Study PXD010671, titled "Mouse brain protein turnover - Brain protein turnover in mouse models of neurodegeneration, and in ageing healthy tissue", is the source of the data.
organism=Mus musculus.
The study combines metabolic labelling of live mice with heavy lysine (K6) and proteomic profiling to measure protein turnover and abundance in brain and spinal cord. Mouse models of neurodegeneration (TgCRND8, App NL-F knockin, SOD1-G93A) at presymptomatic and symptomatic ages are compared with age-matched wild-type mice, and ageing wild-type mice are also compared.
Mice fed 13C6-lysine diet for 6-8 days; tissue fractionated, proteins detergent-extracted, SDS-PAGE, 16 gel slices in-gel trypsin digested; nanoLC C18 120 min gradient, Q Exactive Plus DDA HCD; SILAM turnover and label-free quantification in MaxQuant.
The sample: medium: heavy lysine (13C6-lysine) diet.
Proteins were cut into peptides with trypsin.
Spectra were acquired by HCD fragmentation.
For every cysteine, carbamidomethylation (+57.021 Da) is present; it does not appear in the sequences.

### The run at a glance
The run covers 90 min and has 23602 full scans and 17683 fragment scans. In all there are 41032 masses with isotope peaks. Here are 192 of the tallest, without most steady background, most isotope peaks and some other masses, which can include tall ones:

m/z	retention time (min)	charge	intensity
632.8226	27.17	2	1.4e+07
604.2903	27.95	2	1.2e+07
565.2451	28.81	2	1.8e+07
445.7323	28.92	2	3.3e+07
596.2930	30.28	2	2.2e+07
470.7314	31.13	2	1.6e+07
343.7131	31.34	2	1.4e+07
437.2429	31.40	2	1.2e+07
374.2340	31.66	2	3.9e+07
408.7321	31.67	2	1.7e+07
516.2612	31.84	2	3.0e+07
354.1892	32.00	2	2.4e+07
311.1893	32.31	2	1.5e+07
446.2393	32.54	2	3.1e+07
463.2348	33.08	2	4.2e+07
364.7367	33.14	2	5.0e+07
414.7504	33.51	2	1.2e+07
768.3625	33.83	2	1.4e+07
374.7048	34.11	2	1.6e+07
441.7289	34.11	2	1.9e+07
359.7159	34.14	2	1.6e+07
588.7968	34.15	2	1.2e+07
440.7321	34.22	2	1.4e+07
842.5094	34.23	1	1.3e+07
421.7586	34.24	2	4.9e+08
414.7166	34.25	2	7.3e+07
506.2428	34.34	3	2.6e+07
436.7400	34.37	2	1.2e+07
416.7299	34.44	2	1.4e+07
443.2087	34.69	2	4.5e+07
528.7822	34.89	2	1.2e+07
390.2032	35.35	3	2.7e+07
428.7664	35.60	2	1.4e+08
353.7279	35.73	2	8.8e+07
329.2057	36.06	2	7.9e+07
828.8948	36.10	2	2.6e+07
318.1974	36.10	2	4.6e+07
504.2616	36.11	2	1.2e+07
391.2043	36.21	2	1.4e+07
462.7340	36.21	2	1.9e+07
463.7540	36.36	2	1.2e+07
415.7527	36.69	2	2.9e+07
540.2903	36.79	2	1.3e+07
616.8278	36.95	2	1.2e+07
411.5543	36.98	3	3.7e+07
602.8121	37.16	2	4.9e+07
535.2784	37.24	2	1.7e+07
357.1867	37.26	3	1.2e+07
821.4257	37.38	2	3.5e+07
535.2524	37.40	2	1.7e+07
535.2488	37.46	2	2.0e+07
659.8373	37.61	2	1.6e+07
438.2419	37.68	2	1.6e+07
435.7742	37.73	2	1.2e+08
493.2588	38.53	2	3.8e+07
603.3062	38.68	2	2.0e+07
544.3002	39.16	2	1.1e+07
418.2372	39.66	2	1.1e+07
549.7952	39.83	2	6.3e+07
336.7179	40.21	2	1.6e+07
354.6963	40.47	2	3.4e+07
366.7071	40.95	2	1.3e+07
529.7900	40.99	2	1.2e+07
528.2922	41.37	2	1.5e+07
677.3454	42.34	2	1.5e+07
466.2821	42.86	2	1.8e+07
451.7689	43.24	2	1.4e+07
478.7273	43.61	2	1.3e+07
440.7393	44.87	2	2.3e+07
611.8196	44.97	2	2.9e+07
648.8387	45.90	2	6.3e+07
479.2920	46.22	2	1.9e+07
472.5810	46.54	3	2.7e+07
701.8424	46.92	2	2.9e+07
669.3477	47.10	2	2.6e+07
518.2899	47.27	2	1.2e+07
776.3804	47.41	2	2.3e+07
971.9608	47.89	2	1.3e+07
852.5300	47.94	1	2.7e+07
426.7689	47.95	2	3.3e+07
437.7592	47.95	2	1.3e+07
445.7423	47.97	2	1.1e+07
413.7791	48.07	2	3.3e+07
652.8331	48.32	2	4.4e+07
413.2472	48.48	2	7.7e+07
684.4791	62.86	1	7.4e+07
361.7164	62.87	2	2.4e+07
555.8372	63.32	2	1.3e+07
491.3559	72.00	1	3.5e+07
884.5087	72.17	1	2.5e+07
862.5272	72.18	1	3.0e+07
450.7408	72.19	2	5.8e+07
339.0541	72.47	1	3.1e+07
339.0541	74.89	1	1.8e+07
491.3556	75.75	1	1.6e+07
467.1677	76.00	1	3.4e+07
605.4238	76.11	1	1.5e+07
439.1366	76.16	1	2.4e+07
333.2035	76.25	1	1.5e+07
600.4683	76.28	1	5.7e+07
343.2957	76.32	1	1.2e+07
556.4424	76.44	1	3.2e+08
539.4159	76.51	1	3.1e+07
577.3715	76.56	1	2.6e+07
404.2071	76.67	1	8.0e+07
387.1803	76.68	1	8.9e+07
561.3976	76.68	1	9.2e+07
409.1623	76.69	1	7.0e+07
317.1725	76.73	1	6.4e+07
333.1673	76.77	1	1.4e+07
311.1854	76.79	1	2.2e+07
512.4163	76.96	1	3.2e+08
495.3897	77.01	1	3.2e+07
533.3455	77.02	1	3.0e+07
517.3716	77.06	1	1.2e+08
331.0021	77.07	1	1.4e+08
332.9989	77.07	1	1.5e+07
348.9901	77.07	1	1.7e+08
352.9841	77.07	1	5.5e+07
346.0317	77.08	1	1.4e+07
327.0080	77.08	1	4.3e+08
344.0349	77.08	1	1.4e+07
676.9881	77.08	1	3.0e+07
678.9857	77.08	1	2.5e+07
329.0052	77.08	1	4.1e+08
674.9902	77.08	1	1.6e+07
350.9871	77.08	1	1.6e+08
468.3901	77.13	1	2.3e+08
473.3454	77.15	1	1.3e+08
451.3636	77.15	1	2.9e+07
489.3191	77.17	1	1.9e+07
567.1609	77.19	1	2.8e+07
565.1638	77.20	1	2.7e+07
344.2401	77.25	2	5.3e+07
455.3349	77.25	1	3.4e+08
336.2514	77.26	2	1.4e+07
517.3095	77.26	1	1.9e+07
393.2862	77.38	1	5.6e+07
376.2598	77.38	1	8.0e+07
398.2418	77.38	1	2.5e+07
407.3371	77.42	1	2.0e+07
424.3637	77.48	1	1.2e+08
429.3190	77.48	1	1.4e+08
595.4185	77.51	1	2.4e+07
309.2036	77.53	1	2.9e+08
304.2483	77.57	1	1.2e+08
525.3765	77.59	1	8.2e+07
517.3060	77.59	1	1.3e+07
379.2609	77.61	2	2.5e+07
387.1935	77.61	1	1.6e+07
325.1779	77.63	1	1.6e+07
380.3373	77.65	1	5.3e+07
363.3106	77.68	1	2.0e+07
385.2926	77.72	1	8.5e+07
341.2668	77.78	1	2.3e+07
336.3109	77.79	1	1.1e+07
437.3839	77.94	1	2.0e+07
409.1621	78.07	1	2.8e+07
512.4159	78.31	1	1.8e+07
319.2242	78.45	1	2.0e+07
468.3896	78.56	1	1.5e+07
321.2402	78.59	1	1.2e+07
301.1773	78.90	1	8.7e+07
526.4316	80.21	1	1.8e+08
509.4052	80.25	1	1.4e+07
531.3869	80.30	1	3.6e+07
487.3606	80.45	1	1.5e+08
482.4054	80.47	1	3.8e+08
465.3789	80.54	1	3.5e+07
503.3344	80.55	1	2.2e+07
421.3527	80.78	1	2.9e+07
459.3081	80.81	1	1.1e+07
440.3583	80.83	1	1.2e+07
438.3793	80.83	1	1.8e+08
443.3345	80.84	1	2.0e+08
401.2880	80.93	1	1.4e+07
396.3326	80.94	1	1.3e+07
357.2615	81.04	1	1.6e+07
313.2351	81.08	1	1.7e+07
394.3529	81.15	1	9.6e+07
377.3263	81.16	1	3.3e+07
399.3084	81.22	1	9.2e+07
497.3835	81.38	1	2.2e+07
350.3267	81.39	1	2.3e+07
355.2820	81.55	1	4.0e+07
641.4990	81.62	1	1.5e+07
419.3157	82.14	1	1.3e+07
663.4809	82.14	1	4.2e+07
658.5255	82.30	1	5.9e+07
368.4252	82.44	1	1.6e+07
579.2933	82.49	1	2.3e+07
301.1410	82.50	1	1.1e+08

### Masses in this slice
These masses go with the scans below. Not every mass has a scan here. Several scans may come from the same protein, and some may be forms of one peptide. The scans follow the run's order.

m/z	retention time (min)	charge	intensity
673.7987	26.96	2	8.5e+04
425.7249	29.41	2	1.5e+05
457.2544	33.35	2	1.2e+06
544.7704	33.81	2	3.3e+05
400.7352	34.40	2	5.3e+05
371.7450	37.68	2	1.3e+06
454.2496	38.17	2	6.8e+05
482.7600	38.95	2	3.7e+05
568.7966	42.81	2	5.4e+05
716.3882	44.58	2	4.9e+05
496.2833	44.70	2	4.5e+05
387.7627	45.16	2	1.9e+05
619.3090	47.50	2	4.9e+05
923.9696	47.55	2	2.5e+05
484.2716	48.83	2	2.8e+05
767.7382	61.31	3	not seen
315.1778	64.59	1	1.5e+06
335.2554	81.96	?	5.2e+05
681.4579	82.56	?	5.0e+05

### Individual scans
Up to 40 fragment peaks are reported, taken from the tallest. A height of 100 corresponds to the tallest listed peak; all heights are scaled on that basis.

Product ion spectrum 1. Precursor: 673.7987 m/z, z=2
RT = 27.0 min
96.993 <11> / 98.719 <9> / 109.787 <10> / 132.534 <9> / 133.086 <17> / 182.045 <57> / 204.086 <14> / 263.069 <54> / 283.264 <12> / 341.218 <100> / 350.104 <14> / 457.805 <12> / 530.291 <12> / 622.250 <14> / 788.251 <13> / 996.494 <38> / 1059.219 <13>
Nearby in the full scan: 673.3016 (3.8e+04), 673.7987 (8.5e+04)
Peak labels:
263.069: b2
341.218: y3
350.104: b3
996.494: y10
Ranking:
* DM[+15.9949]SPSEGDVAPPK via the M+1 peak - 0.60
From: Capping protein inhibiting regulator of actin like (Cracdl, E9Q3M9), if the peptide is right

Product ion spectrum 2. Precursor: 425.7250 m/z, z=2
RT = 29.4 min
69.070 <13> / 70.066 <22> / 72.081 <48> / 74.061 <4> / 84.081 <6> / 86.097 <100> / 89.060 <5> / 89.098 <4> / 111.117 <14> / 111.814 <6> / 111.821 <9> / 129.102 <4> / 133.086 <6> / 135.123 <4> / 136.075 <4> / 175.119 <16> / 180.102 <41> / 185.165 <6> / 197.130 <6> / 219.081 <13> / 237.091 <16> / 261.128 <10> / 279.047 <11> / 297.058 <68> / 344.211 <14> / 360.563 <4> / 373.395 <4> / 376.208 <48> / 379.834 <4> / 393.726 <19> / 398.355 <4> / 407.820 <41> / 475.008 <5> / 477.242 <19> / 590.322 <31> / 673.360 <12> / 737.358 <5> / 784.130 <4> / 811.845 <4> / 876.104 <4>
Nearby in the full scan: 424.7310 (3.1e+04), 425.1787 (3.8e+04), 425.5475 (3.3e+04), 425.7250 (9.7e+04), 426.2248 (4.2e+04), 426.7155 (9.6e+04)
Peak labels:
74.061: imm(T)
86.097: imm(L/I)
175.119: y1
197.130: b2-CH4SO
261.128: b2
393.726: precursor-CH4SO 2+
477.242: y4
590.322: y5
673.360: y6-CH4SO
737.358: y6
Ranking:
* LM[+15.9949]ISNTR - 0.98
From: Roundabout homolog 2 (Robo2, Q7TPD3)

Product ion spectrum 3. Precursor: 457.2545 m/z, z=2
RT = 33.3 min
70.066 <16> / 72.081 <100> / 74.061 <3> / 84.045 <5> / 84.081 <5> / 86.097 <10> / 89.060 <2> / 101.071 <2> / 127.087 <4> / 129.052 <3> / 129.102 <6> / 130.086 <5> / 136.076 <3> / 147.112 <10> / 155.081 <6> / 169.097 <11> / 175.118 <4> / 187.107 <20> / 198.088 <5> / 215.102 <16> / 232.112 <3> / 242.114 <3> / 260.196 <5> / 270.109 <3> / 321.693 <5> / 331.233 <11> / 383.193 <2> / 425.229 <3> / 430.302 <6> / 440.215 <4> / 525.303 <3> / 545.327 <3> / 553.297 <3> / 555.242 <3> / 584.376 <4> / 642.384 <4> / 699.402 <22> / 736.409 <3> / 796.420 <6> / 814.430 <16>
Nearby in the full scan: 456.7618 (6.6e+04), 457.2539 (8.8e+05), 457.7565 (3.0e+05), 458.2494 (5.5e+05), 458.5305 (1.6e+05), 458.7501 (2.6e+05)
Peak labels:
70.066: imm(P)
72.081: imm(V)
84.081: imm(K-NH3)
86.097: imm(L/I)
127.087: int. GP-CO
129.102: y1-H2O
130.086: y1-NH3
147.112: y1
155.081: int. GP
187.107: a2
215.102: b2
260.196: y2
270.109: int. DGP
321.693: y6 2+
331.233: y3
383.193: int. PDVA
430.302: y4
545.327: y5
642.384: y6
699.402: y7
796.420: y8-H2O
814.430: y8
Ranking:
* VDGPDVALK - 0.99
From: Protein transport protein Sec31A (Sec31a, Q3UPL0)

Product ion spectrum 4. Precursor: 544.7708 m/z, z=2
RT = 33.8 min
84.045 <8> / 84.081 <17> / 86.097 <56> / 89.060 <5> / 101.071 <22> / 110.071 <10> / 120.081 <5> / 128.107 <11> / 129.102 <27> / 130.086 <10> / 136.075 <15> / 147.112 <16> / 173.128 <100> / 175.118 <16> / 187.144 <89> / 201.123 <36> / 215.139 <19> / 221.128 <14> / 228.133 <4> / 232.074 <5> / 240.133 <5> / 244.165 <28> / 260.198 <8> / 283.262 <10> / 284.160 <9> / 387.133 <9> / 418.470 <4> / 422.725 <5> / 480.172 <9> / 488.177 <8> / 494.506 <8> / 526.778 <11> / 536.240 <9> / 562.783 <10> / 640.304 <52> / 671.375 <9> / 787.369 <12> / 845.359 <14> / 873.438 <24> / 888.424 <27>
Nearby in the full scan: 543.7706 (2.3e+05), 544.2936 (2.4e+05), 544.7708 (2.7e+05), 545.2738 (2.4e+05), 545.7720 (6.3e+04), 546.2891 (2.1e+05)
Peak labels:
84.045: imm(E-H2O)
120.081: imm(F)
173.128: a2
201.123: b2
284.160: b3-H2O
387.133: int. PCE
488.177: int. PCET
640.304: y5
787.369: y6
888.424: y7
Ranking:
* TVTFPCETK[+6.0201] - 0.50
From: Roundabout homolog 2 (Robo2, Q7TPD3), if the peptide is right

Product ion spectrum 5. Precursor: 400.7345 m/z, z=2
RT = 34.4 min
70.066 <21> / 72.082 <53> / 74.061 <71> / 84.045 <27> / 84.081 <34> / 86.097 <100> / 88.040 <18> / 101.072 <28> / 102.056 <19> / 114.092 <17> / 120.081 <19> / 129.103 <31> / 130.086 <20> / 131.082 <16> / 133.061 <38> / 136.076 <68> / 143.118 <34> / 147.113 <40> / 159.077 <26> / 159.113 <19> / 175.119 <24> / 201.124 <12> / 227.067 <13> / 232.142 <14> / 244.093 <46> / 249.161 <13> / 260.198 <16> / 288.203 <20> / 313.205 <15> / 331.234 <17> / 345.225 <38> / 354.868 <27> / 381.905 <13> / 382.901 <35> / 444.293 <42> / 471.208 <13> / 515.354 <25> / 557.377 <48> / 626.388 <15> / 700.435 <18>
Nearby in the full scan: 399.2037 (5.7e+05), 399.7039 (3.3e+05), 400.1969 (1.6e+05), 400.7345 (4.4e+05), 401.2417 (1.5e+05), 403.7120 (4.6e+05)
Peak labels:
72.082: imm(V)
84.045: imm(Q-NH3)
86.097: imm(L/I)
88.040: a1
101.072: imm(Q)
175.119: y1
227.067: b2-NH3
232.142: y2
244.093: b2
345.225: y3
444.293: y4
557.377: y5
Ranking:
* DQLVLGR - 0.99
From: Platelet-derived growth factor receptor beta (Pdgfrb, P05622) (or a close relative)

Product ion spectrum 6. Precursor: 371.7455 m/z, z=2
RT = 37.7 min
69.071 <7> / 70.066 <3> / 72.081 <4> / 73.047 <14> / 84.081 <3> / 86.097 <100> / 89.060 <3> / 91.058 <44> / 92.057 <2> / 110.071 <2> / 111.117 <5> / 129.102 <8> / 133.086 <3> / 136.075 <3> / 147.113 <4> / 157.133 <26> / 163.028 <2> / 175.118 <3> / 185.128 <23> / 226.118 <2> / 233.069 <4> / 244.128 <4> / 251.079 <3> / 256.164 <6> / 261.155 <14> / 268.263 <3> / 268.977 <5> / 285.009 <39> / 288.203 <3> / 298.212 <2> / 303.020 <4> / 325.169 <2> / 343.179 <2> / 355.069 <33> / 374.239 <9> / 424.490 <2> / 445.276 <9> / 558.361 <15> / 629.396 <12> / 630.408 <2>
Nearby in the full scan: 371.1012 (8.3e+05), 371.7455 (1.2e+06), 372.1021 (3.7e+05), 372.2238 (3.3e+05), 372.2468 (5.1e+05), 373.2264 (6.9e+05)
Peak labels:
84.081: imm(K-NH3)
86.097: imm(L/I)
129.102: y1-H2O
147.113: y1
157.133: a2
185.128: b2
244.128: y2-NH3
256.164: int. ALA
261.155: y2
298.212: b3
374.239: y3
445.276: y4
558.361: y5
629.396: y6
Ranking:
* IALALNK - 0.65
* LALALNK - 0.30
I/L variants: identical fragment masses.
From: Protein transport protein Sec31A (Sec31a, Q3UPL0) (or a close relative)

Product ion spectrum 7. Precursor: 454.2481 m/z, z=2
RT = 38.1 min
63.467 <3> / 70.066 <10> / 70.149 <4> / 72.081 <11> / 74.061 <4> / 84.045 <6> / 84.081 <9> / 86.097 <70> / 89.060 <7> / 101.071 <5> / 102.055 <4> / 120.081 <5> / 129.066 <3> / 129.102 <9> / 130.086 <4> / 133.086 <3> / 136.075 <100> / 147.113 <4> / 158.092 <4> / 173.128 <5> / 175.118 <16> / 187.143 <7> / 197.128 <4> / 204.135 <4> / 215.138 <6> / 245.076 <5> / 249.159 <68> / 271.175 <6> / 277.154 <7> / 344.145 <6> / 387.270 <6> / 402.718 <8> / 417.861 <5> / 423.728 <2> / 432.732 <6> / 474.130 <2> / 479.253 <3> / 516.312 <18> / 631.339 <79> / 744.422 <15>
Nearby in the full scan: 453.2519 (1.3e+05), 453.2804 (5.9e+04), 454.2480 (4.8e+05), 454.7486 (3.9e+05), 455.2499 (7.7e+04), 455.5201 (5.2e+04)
Peak labels:
72.081: imm(V)
84.045: imm(E-H2O)
86.097: imm(L/I)
102.055: imm(E)
136.075: imm(Y)
158.092: y1-NH3
175.118: y1
245.076: int. DE
249.159: a2
271.175: y2-NH3
277.154: b2
344.145: int. DEV
387.270: y3
516.312: y4
631.339: y5
744.422: y6
Ranking:
* YIDEVIR - 0.99
From: Voltage-dependent calcium channel subunit alpha-2/delta-2 (Cacna2d2, Q6PHS9)

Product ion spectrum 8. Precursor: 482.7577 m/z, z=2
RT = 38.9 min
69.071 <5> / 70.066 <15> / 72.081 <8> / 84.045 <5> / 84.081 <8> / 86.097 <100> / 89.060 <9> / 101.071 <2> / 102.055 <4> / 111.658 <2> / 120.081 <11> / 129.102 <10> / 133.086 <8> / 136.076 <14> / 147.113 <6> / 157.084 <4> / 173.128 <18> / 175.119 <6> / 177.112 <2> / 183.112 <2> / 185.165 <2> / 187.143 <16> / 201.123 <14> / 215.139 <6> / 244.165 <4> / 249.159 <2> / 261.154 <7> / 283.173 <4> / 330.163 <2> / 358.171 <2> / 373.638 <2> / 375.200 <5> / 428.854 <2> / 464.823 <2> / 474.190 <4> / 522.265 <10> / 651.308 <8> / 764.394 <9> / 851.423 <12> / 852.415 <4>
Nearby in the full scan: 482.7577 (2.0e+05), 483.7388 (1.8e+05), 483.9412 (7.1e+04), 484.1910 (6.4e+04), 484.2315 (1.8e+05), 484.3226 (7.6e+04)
Peak labels:
84.045: imm(E-H2O)
84.081: imm(K-NH3)
86.097: imm(L/I)
102.055: imm(E)
120.081: imm(F)
129.102: y1-H2O
147.113: y1
173.128: a2
183.112: b2-H2O
201.123: b2
261.154: y2
330.163: int. SLE
358.171: y3-NH3
375.200: y3
522.265: y4
651.308: y5
764.394: y6
851.423: y7
Ranking:
* ISLEFNNK - 0.99
From: Diacylglycerol kinase eta (Dgkh, D3YXJ0)

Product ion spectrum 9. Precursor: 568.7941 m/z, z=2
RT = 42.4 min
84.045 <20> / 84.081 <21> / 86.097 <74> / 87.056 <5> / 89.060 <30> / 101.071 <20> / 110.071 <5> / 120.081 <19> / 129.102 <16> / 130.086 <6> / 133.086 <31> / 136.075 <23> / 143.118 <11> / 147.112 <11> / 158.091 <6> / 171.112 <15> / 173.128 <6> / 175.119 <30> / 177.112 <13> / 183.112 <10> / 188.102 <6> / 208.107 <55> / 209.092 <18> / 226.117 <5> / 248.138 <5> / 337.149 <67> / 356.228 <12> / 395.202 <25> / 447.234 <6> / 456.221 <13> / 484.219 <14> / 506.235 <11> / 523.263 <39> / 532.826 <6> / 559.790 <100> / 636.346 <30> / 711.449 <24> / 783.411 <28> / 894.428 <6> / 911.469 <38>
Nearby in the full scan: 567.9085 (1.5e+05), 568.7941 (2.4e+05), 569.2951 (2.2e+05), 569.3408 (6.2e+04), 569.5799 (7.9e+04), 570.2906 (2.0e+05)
Peak labels:
84.045: imm(Q-NH3)
86.097: imm(L/I)
101.071: a1
120.081: imm(F)
136.075: imm(Y)
158.091: y1-NH3
175.119: y1
208.107: b2-H2O
209.092: b2-NH3
226.117: b2
337.149: b3-NH3
395.202: y3
484.219: b4-NH3
506.235: y4-NH3
523.263: y4
559.790: precursor-H2O 2+
636.346: y5
783.411: y6
911.469: y7
Ranking:
* QPQFIQGYR - 0.99
From: Roundabout homolog 2 (Robo2, Q7TPD3)

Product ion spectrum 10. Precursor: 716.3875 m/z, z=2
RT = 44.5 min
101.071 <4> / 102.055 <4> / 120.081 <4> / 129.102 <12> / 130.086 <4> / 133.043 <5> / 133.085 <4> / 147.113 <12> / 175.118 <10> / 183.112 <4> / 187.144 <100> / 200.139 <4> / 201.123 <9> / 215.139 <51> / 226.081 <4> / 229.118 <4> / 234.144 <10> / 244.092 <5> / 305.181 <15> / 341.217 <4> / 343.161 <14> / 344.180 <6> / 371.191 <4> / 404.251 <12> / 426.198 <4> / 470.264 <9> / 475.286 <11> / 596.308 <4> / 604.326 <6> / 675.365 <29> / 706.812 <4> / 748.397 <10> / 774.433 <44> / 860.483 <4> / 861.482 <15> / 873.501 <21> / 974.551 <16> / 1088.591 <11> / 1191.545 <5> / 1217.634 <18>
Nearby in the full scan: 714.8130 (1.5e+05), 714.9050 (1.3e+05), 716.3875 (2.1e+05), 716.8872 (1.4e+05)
Peak labels:
102.055: imm(E)
129.102: y1-H2O
130.086: y1-NH3
147.113: y1
183.112: int. TV-H2O
187.144: a2
201.123: int. TV
215.139: b2
226.081: int. EN-H2O
234.144: y2
244.092: int. EN
305.181: y3
344.180: b3
371.191: int. VAEA
404.251: y4
475.286: y5
604.326: y6
675.365: y7
774.433: y8
873.501: y9
974.551: y10
1088.591: y11
1217.634: y12
Ranking:
* TLENTVVAEAVASK - 0.99
From: Diacylglycerol kinase eta (Dgkh, D3YXJ0)

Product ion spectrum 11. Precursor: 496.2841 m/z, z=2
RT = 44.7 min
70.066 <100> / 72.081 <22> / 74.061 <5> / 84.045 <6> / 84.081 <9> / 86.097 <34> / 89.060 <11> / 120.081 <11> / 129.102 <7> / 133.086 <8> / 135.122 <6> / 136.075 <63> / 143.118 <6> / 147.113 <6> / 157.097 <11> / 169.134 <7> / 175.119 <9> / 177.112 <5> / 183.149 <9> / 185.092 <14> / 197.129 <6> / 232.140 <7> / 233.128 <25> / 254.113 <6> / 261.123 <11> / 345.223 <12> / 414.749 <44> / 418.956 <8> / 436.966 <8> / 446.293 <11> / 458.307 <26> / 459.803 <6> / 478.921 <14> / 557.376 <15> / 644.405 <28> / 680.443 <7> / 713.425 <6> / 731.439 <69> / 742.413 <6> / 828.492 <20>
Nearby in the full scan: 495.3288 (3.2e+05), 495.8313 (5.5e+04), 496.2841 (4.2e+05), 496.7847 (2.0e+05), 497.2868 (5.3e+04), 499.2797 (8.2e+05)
Peak labels:
70.066: imm(P)
72.081: imm(V)
86.097: imm(L/I)
136.075: imm(Y)
157.097: int. PS-CO
175.119: y1
185.092: int. PS
232.140: y2
233.128: a2
261.123: b2
345.223: y3
414.749: y8 2+
458.307: y4
557.376: y5
644.405: y6
713.425: y7-H2O
731.439: y7
742.413: b7-H2O
828.492: y8
Ranking:
* YPSSVLLGR - 0.99
From: Reticulon-3 (Rtn3, Q9ES97)

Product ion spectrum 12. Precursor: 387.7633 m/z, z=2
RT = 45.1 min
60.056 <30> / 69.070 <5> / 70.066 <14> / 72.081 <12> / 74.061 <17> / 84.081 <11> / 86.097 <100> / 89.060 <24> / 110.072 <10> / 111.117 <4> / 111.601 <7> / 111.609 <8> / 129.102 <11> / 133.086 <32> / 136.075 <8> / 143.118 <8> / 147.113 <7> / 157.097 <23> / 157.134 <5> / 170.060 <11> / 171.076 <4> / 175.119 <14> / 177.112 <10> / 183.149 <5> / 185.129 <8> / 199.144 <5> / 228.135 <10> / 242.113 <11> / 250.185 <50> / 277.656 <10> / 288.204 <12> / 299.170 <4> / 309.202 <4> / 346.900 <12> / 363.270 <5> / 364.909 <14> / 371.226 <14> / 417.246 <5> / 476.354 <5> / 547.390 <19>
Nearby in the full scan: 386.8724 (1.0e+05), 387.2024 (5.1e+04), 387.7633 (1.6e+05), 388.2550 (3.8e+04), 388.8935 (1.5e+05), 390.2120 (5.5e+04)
Peak labels:
70.066: imm(P)
86.097: imm(L/I)
228.135: b3
250.185: y2
299.170: b4
363.270: y3
476.354: y4
547.390: y5
Ranking:
* GGLALLPK[+6.0201] - 0.98
From: Capping protein inhibiting regulator of actin like (Cracdl, E9Q3M9)

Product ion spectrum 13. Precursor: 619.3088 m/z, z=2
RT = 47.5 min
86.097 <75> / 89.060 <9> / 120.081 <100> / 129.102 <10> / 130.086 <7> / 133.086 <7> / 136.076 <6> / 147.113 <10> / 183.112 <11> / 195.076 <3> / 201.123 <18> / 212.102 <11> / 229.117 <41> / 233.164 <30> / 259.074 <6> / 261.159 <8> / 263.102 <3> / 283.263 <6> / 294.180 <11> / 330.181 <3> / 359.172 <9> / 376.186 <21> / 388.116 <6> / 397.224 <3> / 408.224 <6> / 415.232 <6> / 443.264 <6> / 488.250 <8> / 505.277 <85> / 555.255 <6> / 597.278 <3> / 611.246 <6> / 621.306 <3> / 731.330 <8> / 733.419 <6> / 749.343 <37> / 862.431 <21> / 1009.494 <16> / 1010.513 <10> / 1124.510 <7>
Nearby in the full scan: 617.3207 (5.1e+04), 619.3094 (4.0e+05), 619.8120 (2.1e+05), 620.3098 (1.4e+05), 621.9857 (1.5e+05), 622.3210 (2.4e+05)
Peak labels:
86.097: imm(L/I)
120.081: imm(F)
129.102: y1-H2O
130.086: y1-NH3
147.113: y1
201.123: a2
212.102: int. PN
229.117: b2
233.164: int. FI-CO
261.159: int. FI
263.102: int. DF
294.180: y2
359.172: int. PNF
376.186: b3
408.224: y3
488.250: y4-NH3
505.277: y4
731.330: y6-H2O
749.343: y6
862.431: y7
1009.494: y8
1124.510: y9
Ranking:
* LDFIEDPNFK - 0.99
From: Voltage-dependent calcium channel subunit alpha-2/delta-2 (Cacna2d2, Q6PHS9)

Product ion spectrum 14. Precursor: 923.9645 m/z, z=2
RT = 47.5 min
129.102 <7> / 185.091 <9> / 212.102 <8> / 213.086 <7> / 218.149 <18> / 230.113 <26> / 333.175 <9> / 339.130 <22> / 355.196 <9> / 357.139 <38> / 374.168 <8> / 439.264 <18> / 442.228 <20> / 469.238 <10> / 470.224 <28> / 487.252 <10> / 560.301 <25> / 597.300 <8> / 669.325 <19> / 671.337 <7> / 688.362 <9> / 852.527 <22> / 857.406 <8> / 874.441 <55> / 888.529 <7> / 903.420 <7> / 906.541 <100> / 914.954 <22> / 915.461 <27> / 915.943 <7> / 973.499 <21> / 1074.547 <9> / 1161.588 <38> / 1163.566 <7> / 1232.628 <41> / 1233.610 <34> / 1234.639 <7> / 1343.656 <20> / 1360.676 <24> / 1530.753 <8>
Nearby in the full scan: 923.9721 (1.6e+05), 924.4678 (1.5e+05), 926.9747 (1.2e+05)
Peak labels:
129.102: y1-H2O
212.102: b2-H2O
213.086: b2-NH3
218.149: y2
230.113: b2
333.175: y3
357.139: b4-NH3
374.168: b4
469.238: b5-H2O
470.224: b5-NH3
487.252: b5
560.301: y5
597.300: b6-H2O
669.325: b7-NH3
671.337: y6-NH3
688.362: y6
857.406: b9-NH3
874.441: b9
914.954: precursor-H2O 2+
915.461: precursor-NH3 2+
973.499: b10
1074.547: y9
1161.588: y10
1232.628: y11
1343.656: y12-NH3
1360.676: y12
Ranking:
* QTSGLQASTVWQNLDAK - 0.99
From: Roundabout homolog 2 (Robo2, Q7TPD3)

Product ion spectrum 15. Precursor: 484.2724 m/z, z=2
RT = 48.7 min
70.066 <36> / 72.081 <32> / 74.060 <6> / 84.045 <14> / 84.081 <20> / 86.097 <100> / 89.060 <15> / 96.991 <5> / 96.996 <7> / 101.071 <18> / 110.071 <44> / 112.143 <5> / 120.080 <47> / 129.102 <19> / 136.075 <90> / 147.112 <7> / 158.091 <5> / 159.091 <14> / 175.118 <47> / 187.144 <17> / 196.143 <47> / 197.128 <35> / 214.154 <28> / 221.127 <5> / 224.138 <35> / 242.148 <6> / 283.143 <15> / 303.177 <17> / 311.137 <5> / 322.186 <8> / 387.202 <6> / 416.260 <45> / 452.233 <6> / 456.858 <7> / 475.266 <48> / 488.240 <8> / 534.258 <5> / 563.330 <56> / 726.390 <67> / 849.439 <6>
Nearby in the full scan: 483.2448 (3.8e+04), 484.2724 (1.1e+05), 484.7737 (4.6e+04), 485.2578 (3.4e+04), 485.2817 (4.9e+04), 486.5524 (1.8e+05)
Peak labels:
84.045: imm(Q-NH3)
86.097: imm(L/I)
101.071: a1
120.080: imm(F)
136.075: imm(Y)
158.091: y1-NH3
175.118: y1
214.154: a2
224.138: b2-H2O
242.148: b2
283.143: int. YF-CO
303.177: y2
311.137: int. YF
387.202: b3-H2O
416.260: y3
475.266: precursor-H2O 2+
563.330: y4
726.390: y5
Ranking:
* QLYFLQR - 0.85

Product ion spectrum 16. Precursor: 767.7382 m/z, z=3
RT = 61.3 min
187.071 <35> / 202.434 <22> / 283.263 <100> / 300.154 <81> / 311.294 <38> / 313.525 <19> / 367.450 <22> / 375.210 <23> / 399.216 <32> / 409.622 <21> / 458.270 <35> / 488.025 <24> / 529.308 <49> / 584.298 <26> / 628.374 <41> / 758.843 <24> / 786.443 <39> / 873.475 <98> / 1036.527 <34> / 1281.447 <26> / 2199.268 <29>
Peak labels:
187.071: b2
300.154: b3
458.270: y4
529.308: y5
584.298: b6
628.374: y6
786.443: y8
873.475: y9
Ranking:
* DALVNAVVDPLSAYSSAVASVPR - 0.90
From: SEC24 homolog B, COPII coat complex component (Sec24b, Q80ZX0)

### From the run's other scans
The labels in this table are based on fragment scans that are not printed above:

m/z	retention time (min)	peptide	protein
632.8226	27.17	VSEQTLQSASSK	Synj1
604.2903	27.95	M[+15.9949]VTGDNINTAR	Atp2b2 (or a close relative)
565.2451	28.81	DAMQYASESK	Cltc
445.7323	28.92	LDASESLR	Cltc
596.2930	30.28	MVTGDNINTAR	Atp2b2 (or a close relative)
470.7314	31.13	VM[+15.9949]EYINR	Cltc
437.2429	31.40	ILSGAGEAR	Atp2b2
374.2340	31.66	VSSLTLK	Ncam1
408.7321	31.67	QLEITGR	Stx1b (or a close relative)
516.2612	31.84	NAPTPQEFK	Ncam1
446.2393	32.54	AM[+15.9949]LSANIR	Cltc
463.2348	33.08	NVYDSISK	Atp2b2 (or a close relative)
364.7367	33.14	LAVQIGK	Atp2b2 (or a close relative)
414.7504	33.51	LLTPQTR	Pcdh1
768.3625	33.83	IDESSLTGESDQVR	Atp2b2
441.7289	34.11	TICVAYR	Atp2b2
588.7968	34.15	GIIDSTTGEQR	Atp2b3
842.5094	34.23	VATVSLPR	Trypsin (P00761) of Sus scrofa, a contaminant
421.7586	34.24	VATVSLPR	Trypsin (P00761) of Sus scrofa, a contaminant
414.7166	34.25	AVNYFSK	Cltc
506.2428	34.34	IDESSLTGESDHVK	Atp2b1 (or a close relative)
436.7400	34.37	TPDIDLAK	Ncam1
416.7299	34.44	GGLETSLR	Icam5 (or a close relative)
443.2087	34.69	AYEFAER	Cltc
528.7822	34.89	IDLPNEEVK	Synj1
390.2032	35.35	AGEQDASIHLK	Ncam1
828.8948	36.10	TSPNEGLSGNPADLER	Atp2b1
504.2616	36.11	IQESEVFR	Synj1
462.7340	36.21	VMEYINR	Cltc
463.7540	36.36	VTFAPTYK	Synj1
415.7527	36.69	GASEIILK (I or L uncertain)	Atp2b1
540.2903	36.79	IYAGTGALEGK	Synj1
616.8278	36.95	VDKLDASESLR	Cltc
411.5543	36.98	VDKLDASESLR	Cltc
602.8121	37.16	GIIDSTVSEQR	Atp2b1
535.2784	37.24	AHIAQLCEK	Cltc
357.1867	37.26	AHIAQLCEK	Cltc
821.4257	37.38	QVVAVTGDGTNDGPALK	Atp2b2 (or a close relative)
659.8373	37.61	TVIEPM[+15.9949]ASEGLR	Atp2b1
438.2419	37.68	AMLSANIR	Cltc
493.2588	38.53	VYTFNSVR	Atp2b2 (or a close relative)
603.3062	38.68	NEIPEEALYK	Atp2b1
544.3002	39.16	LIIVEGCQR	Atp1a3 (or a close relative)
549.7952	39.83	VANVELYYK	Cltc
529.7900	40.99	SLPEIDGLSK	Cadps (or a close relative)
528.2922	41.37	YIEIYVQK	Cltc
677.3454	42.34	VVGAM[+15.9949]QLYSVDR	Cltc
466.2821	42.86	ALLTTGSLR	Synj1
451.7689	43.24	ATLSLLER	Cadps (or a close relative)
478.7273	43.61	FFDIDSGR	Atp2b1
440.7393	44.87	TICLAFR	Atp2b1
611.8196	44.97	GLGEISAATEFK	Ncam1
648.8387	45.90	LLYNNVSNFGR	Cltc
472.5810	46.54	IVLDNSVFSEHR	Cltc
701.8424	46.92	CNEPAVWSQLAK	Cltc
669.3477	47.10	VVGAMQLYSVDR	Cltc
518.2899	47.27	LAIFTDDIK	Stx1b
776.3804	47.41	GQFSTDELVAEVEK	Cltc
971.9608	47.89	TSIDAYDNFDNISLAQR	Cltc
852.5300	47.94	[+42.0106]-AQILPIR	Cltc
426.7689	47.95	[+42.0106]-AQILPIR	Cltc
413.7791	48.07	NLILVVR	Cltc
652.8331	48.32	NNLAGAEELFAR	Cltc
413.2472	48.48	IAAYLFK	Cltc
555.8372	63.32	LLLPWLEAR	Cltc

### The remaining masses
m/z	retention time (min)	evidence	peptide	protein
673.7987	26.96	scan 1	DM[+15.9949]SPSEGDVAPPK via the M+1 peak (uncertain)	Cracdl, if the peptide is right
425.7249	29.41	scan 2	LM[+15.9949]ISNTR	Robo2
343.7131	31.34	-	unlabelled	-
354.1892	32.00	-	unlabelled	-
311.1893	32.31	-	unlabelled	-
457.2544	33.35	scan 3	VDGPDVALK	Sec31a
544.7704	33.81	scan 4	TVTFPCETK[+6.0201] (uncertain)	Robo2, if the peptide is right
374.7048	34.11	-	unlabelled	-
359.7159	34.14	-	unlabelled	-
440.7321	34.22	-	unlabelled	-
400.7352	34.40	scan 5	DQLVLGR	Pdgfrb (or a close relative)
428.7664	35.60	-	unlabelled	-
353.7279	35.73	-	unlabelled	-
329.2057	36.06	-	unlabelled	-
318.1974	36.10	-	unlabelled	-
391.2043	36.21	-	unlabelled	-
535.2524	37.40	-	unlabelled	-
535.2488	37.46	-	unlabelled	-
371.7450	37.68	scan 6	IALALNK (I or L uncertain)	Sec31a (or a close relative)
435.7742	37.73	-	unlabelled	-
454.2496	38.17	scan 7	YIDEVIR	Cacna2d2
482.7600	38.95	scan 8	ISLEFNNK	Dgkh
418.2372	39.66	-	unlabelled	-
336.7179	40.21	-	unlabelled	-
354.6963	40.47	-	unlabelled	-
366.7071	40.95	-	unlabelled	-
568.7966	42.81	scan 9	QPQFIQGYR	Robo2
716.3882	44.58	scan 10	TLENTVVAEAVASK	Dgkh
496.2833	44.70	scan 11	YPSSVLLGR	Rtn3
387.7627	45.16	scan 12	GGLALLPK[+6.0201]	Cracdl
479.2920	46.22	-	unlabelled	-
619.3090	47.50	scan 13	LDFIEDPNFK	Cacna2d2
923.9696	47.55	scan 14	QTSGLQASTVWQNLDAK	Robo2
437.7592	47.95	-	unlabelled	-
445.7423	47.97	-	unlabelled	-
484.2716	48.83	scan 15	QLYFLQR	-
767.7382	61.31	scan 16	DALVNAVVDPLSAYSSAVASVPR	Sec24b
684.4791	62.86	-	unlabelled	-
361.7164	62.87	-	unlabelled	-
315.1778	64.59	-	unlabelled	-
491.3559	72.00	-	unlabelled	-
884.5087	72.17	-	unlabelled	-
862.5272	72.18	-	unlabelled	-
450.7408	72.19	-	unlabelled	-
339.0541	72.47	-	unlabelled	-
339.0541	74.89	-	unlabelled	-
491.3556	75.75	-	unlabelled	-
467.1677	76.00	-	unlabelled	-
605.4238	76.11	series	likely a PEG-type polymer or detergent, in a series with steps of C2H4O	-
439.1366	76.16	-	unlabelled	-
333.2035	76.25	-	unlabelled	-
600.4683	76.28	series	likely a PEG-type polymer or detergent, in a series with steps of C2H4O	-
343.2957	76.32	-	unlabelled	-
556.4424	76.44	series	likely a PEG-type polymer or detergent, in a series with steps of C2H4O	-
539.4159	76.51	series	likely a PEG-type polymer or detergent, in a series with steps of C2H4O	-
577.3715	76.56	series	likely a PEG-type polymer or detergent, in a series with steps of C2H4O	-
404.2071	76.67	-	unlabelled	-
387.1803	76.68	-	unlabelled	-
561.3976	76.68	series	likely a PEG-type polymer or detergent, in a series with steps of C2H4O	-
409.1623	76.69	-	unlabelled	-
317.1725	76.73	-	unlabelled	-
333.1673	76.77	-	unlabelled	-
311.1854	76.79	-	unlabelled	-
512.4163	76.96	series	likely a PEG-type polymer or detergent, in a series with steps of C2H4O	-
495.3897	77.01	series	likely a PEG-type polymer or detergent, in a series with steps of C2H4O	-
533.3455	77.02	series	likely a PEG-type polymer or detergent, in a series with steps of C2H4O	-
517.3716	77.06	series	likely a PEG-type polymer or detergent, in a series with steps of C2H4O	-
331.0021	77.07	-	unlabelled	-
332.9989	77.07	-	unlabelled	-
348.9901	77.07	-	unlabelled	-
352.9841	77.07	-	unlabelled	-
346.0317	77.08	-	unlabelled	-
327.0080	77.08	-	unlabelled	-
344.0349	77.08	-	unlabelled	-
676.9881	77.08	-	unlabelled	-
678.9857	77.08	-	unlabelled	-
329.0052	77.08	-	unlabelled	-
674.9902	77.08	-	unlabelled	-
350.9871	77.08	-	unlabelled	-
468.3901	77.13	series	likely a PEG-type polymer or detergent, in a series with steps of C2H4O	-
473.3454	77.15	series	likely a PEG-type polymer or detergent, in a series with steps of C2H4O	-
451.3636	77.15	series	likely a PEG-type polymer or detergent, in a series with steps of C2H4O	-
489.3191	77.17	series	likely a PEG-type polymer or detergent, in a series with steps of C2H4O	-
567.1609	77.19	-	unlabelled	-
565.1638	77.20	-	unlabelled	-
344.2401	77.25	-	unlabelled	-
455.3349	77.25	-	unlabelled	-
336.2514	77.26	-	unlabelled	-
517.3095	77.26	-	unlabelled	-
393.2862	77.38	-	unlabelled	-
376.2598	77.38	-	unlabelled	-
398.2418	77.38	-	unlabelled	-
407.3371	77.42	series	likely a PEG-type polymer or detergent, in a series with steps of C2H4O	-
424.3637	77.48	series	likely a PEG-type polymer or detergent, in a series with steps of C2H4O	-
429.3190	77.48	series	likely a PEG-type polymer or detergent, in a series with steps of C2H4O	-
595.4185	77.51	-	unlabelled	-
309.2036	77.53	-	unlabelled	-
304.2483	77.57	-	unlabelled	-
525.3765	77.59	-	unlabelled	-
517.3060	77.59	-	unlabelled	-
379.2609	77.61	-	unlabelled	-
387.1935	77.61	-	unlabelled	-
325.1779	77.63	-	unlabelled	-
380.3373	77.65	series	likely a PEG-type polymer or detergent, in a series with steps of C2H4O	-
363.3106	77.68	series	likely a PEG-type polymer or detergent, in a series with steps of C2H4O	-
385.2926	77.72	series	likely a PEG-type polymer or detergent, in a series with steps of C2H4O	-
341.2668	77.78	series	likely a PEG-type polymer or detergent, in a series with steps of C2H4O	-
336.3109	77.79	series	likely a PEG-type polymer or detergent, in a series with steps of C2H4O	-
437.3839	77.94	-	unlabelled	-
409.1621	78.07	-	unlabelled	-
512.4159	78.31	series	likely a PEG-type polymer or detergent, in a series with steps of C2H4O	-
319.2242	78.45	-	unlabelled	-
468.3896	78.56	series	likely a PEG-type polymer or detergent, in a series with steps of C2H4O	-
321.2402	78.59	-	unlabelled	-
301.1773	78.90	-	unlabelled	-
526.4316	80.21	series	likely a PEG-type polymer or detergent, in a series with steps of C2H4O	-
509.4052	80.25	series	likely a PEG-type polymer or detergent, in a series with steps of C2H4O	-
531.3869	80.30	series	likely a PEG-type polymer or detergent, in a series with steps of C2H4O	-
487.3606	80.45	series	likely a PEG-type polymer or detergent, in a series with steps of C2H4O	-
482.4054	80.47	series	likely a PEG-type polymer or detergent, in a series with steps of C2H4O	-
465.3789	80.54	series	likely a PEG-type polymer or detergent, in a series with steps of C2H4O	-
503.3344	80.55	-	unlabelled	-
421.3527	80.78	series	likely a PEG-type polymer or detergent, in a series with steps of C2H4O	-
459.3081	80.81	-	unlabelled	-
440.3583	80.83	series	likely a PEG-type polymer or detergent, in a series with steps of C2H4O	-
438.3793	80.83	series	likely a PEG-type polymer or detergent, in a series with steps of C2H4O	-
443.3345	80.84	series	likely a PEG-type polymer or detergent, in a series with steps of C2H4O	-
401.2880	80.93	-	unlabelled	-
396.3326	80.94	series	likely a PEG-type polymer or detergent, in a series with steps of C2H4O	-
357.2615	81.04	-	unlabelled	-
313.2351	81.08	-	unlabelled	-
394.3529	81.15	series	likely a PEG-type polymer or detergent, in a series with steps of C2H4O	-
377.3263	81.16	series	likely a PEG-type polymer or detergent, in a series with steps of C2H4O	-
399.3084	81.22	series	likely a PEG-type polymer or detergent, in a series with steps of C2H4O	-
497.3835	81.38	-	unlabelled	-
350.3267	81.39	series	likely a PEG-type polymer or detergent, in a series with steps of C2H4O	-
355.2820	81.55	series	likely a PEG-type polymer or detergent, in a series with steps of C2H4O	-
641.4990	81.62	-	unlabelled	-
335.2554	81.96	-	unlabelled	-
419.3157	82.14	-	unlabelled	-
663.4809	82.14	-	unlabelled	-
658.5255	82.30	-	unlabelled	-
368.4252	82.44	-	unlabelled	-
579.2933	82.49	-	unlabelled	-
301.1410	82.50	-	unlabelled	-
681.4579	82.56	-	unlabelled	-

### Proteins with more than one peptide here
- Scans 2, 9 and 14: 3 peptides of Roundabout homolog 2 (Robo2, Q7TPD3). These scans cover residues 188-194, 665-673 and 678-694 of its 1470 residues. Scan 4 may belong here too.
- Scans 3 and 6: 2 peptides of Protein transport protein Sec31A (Sec31a, Q3UPL0). These scans cover residues 503-518 of its 1230 residues. 1 of the peptides could also come from a close relative.
- Scans 7 and 13: 2 peptides of Voltage-dependent calcium channel subunit alpha-2/delta-2 (Cacna2d2, Q6PHS9). These scans cover residues 192-201 and 620-626 of its 1154 residues.
- Scans 8 and 10: 2 peptides of Diacylglycerol kinase eta (Dgkh, D3YXJ0). These scans cover residues 530-543 and 775-782 of its 1211 residues.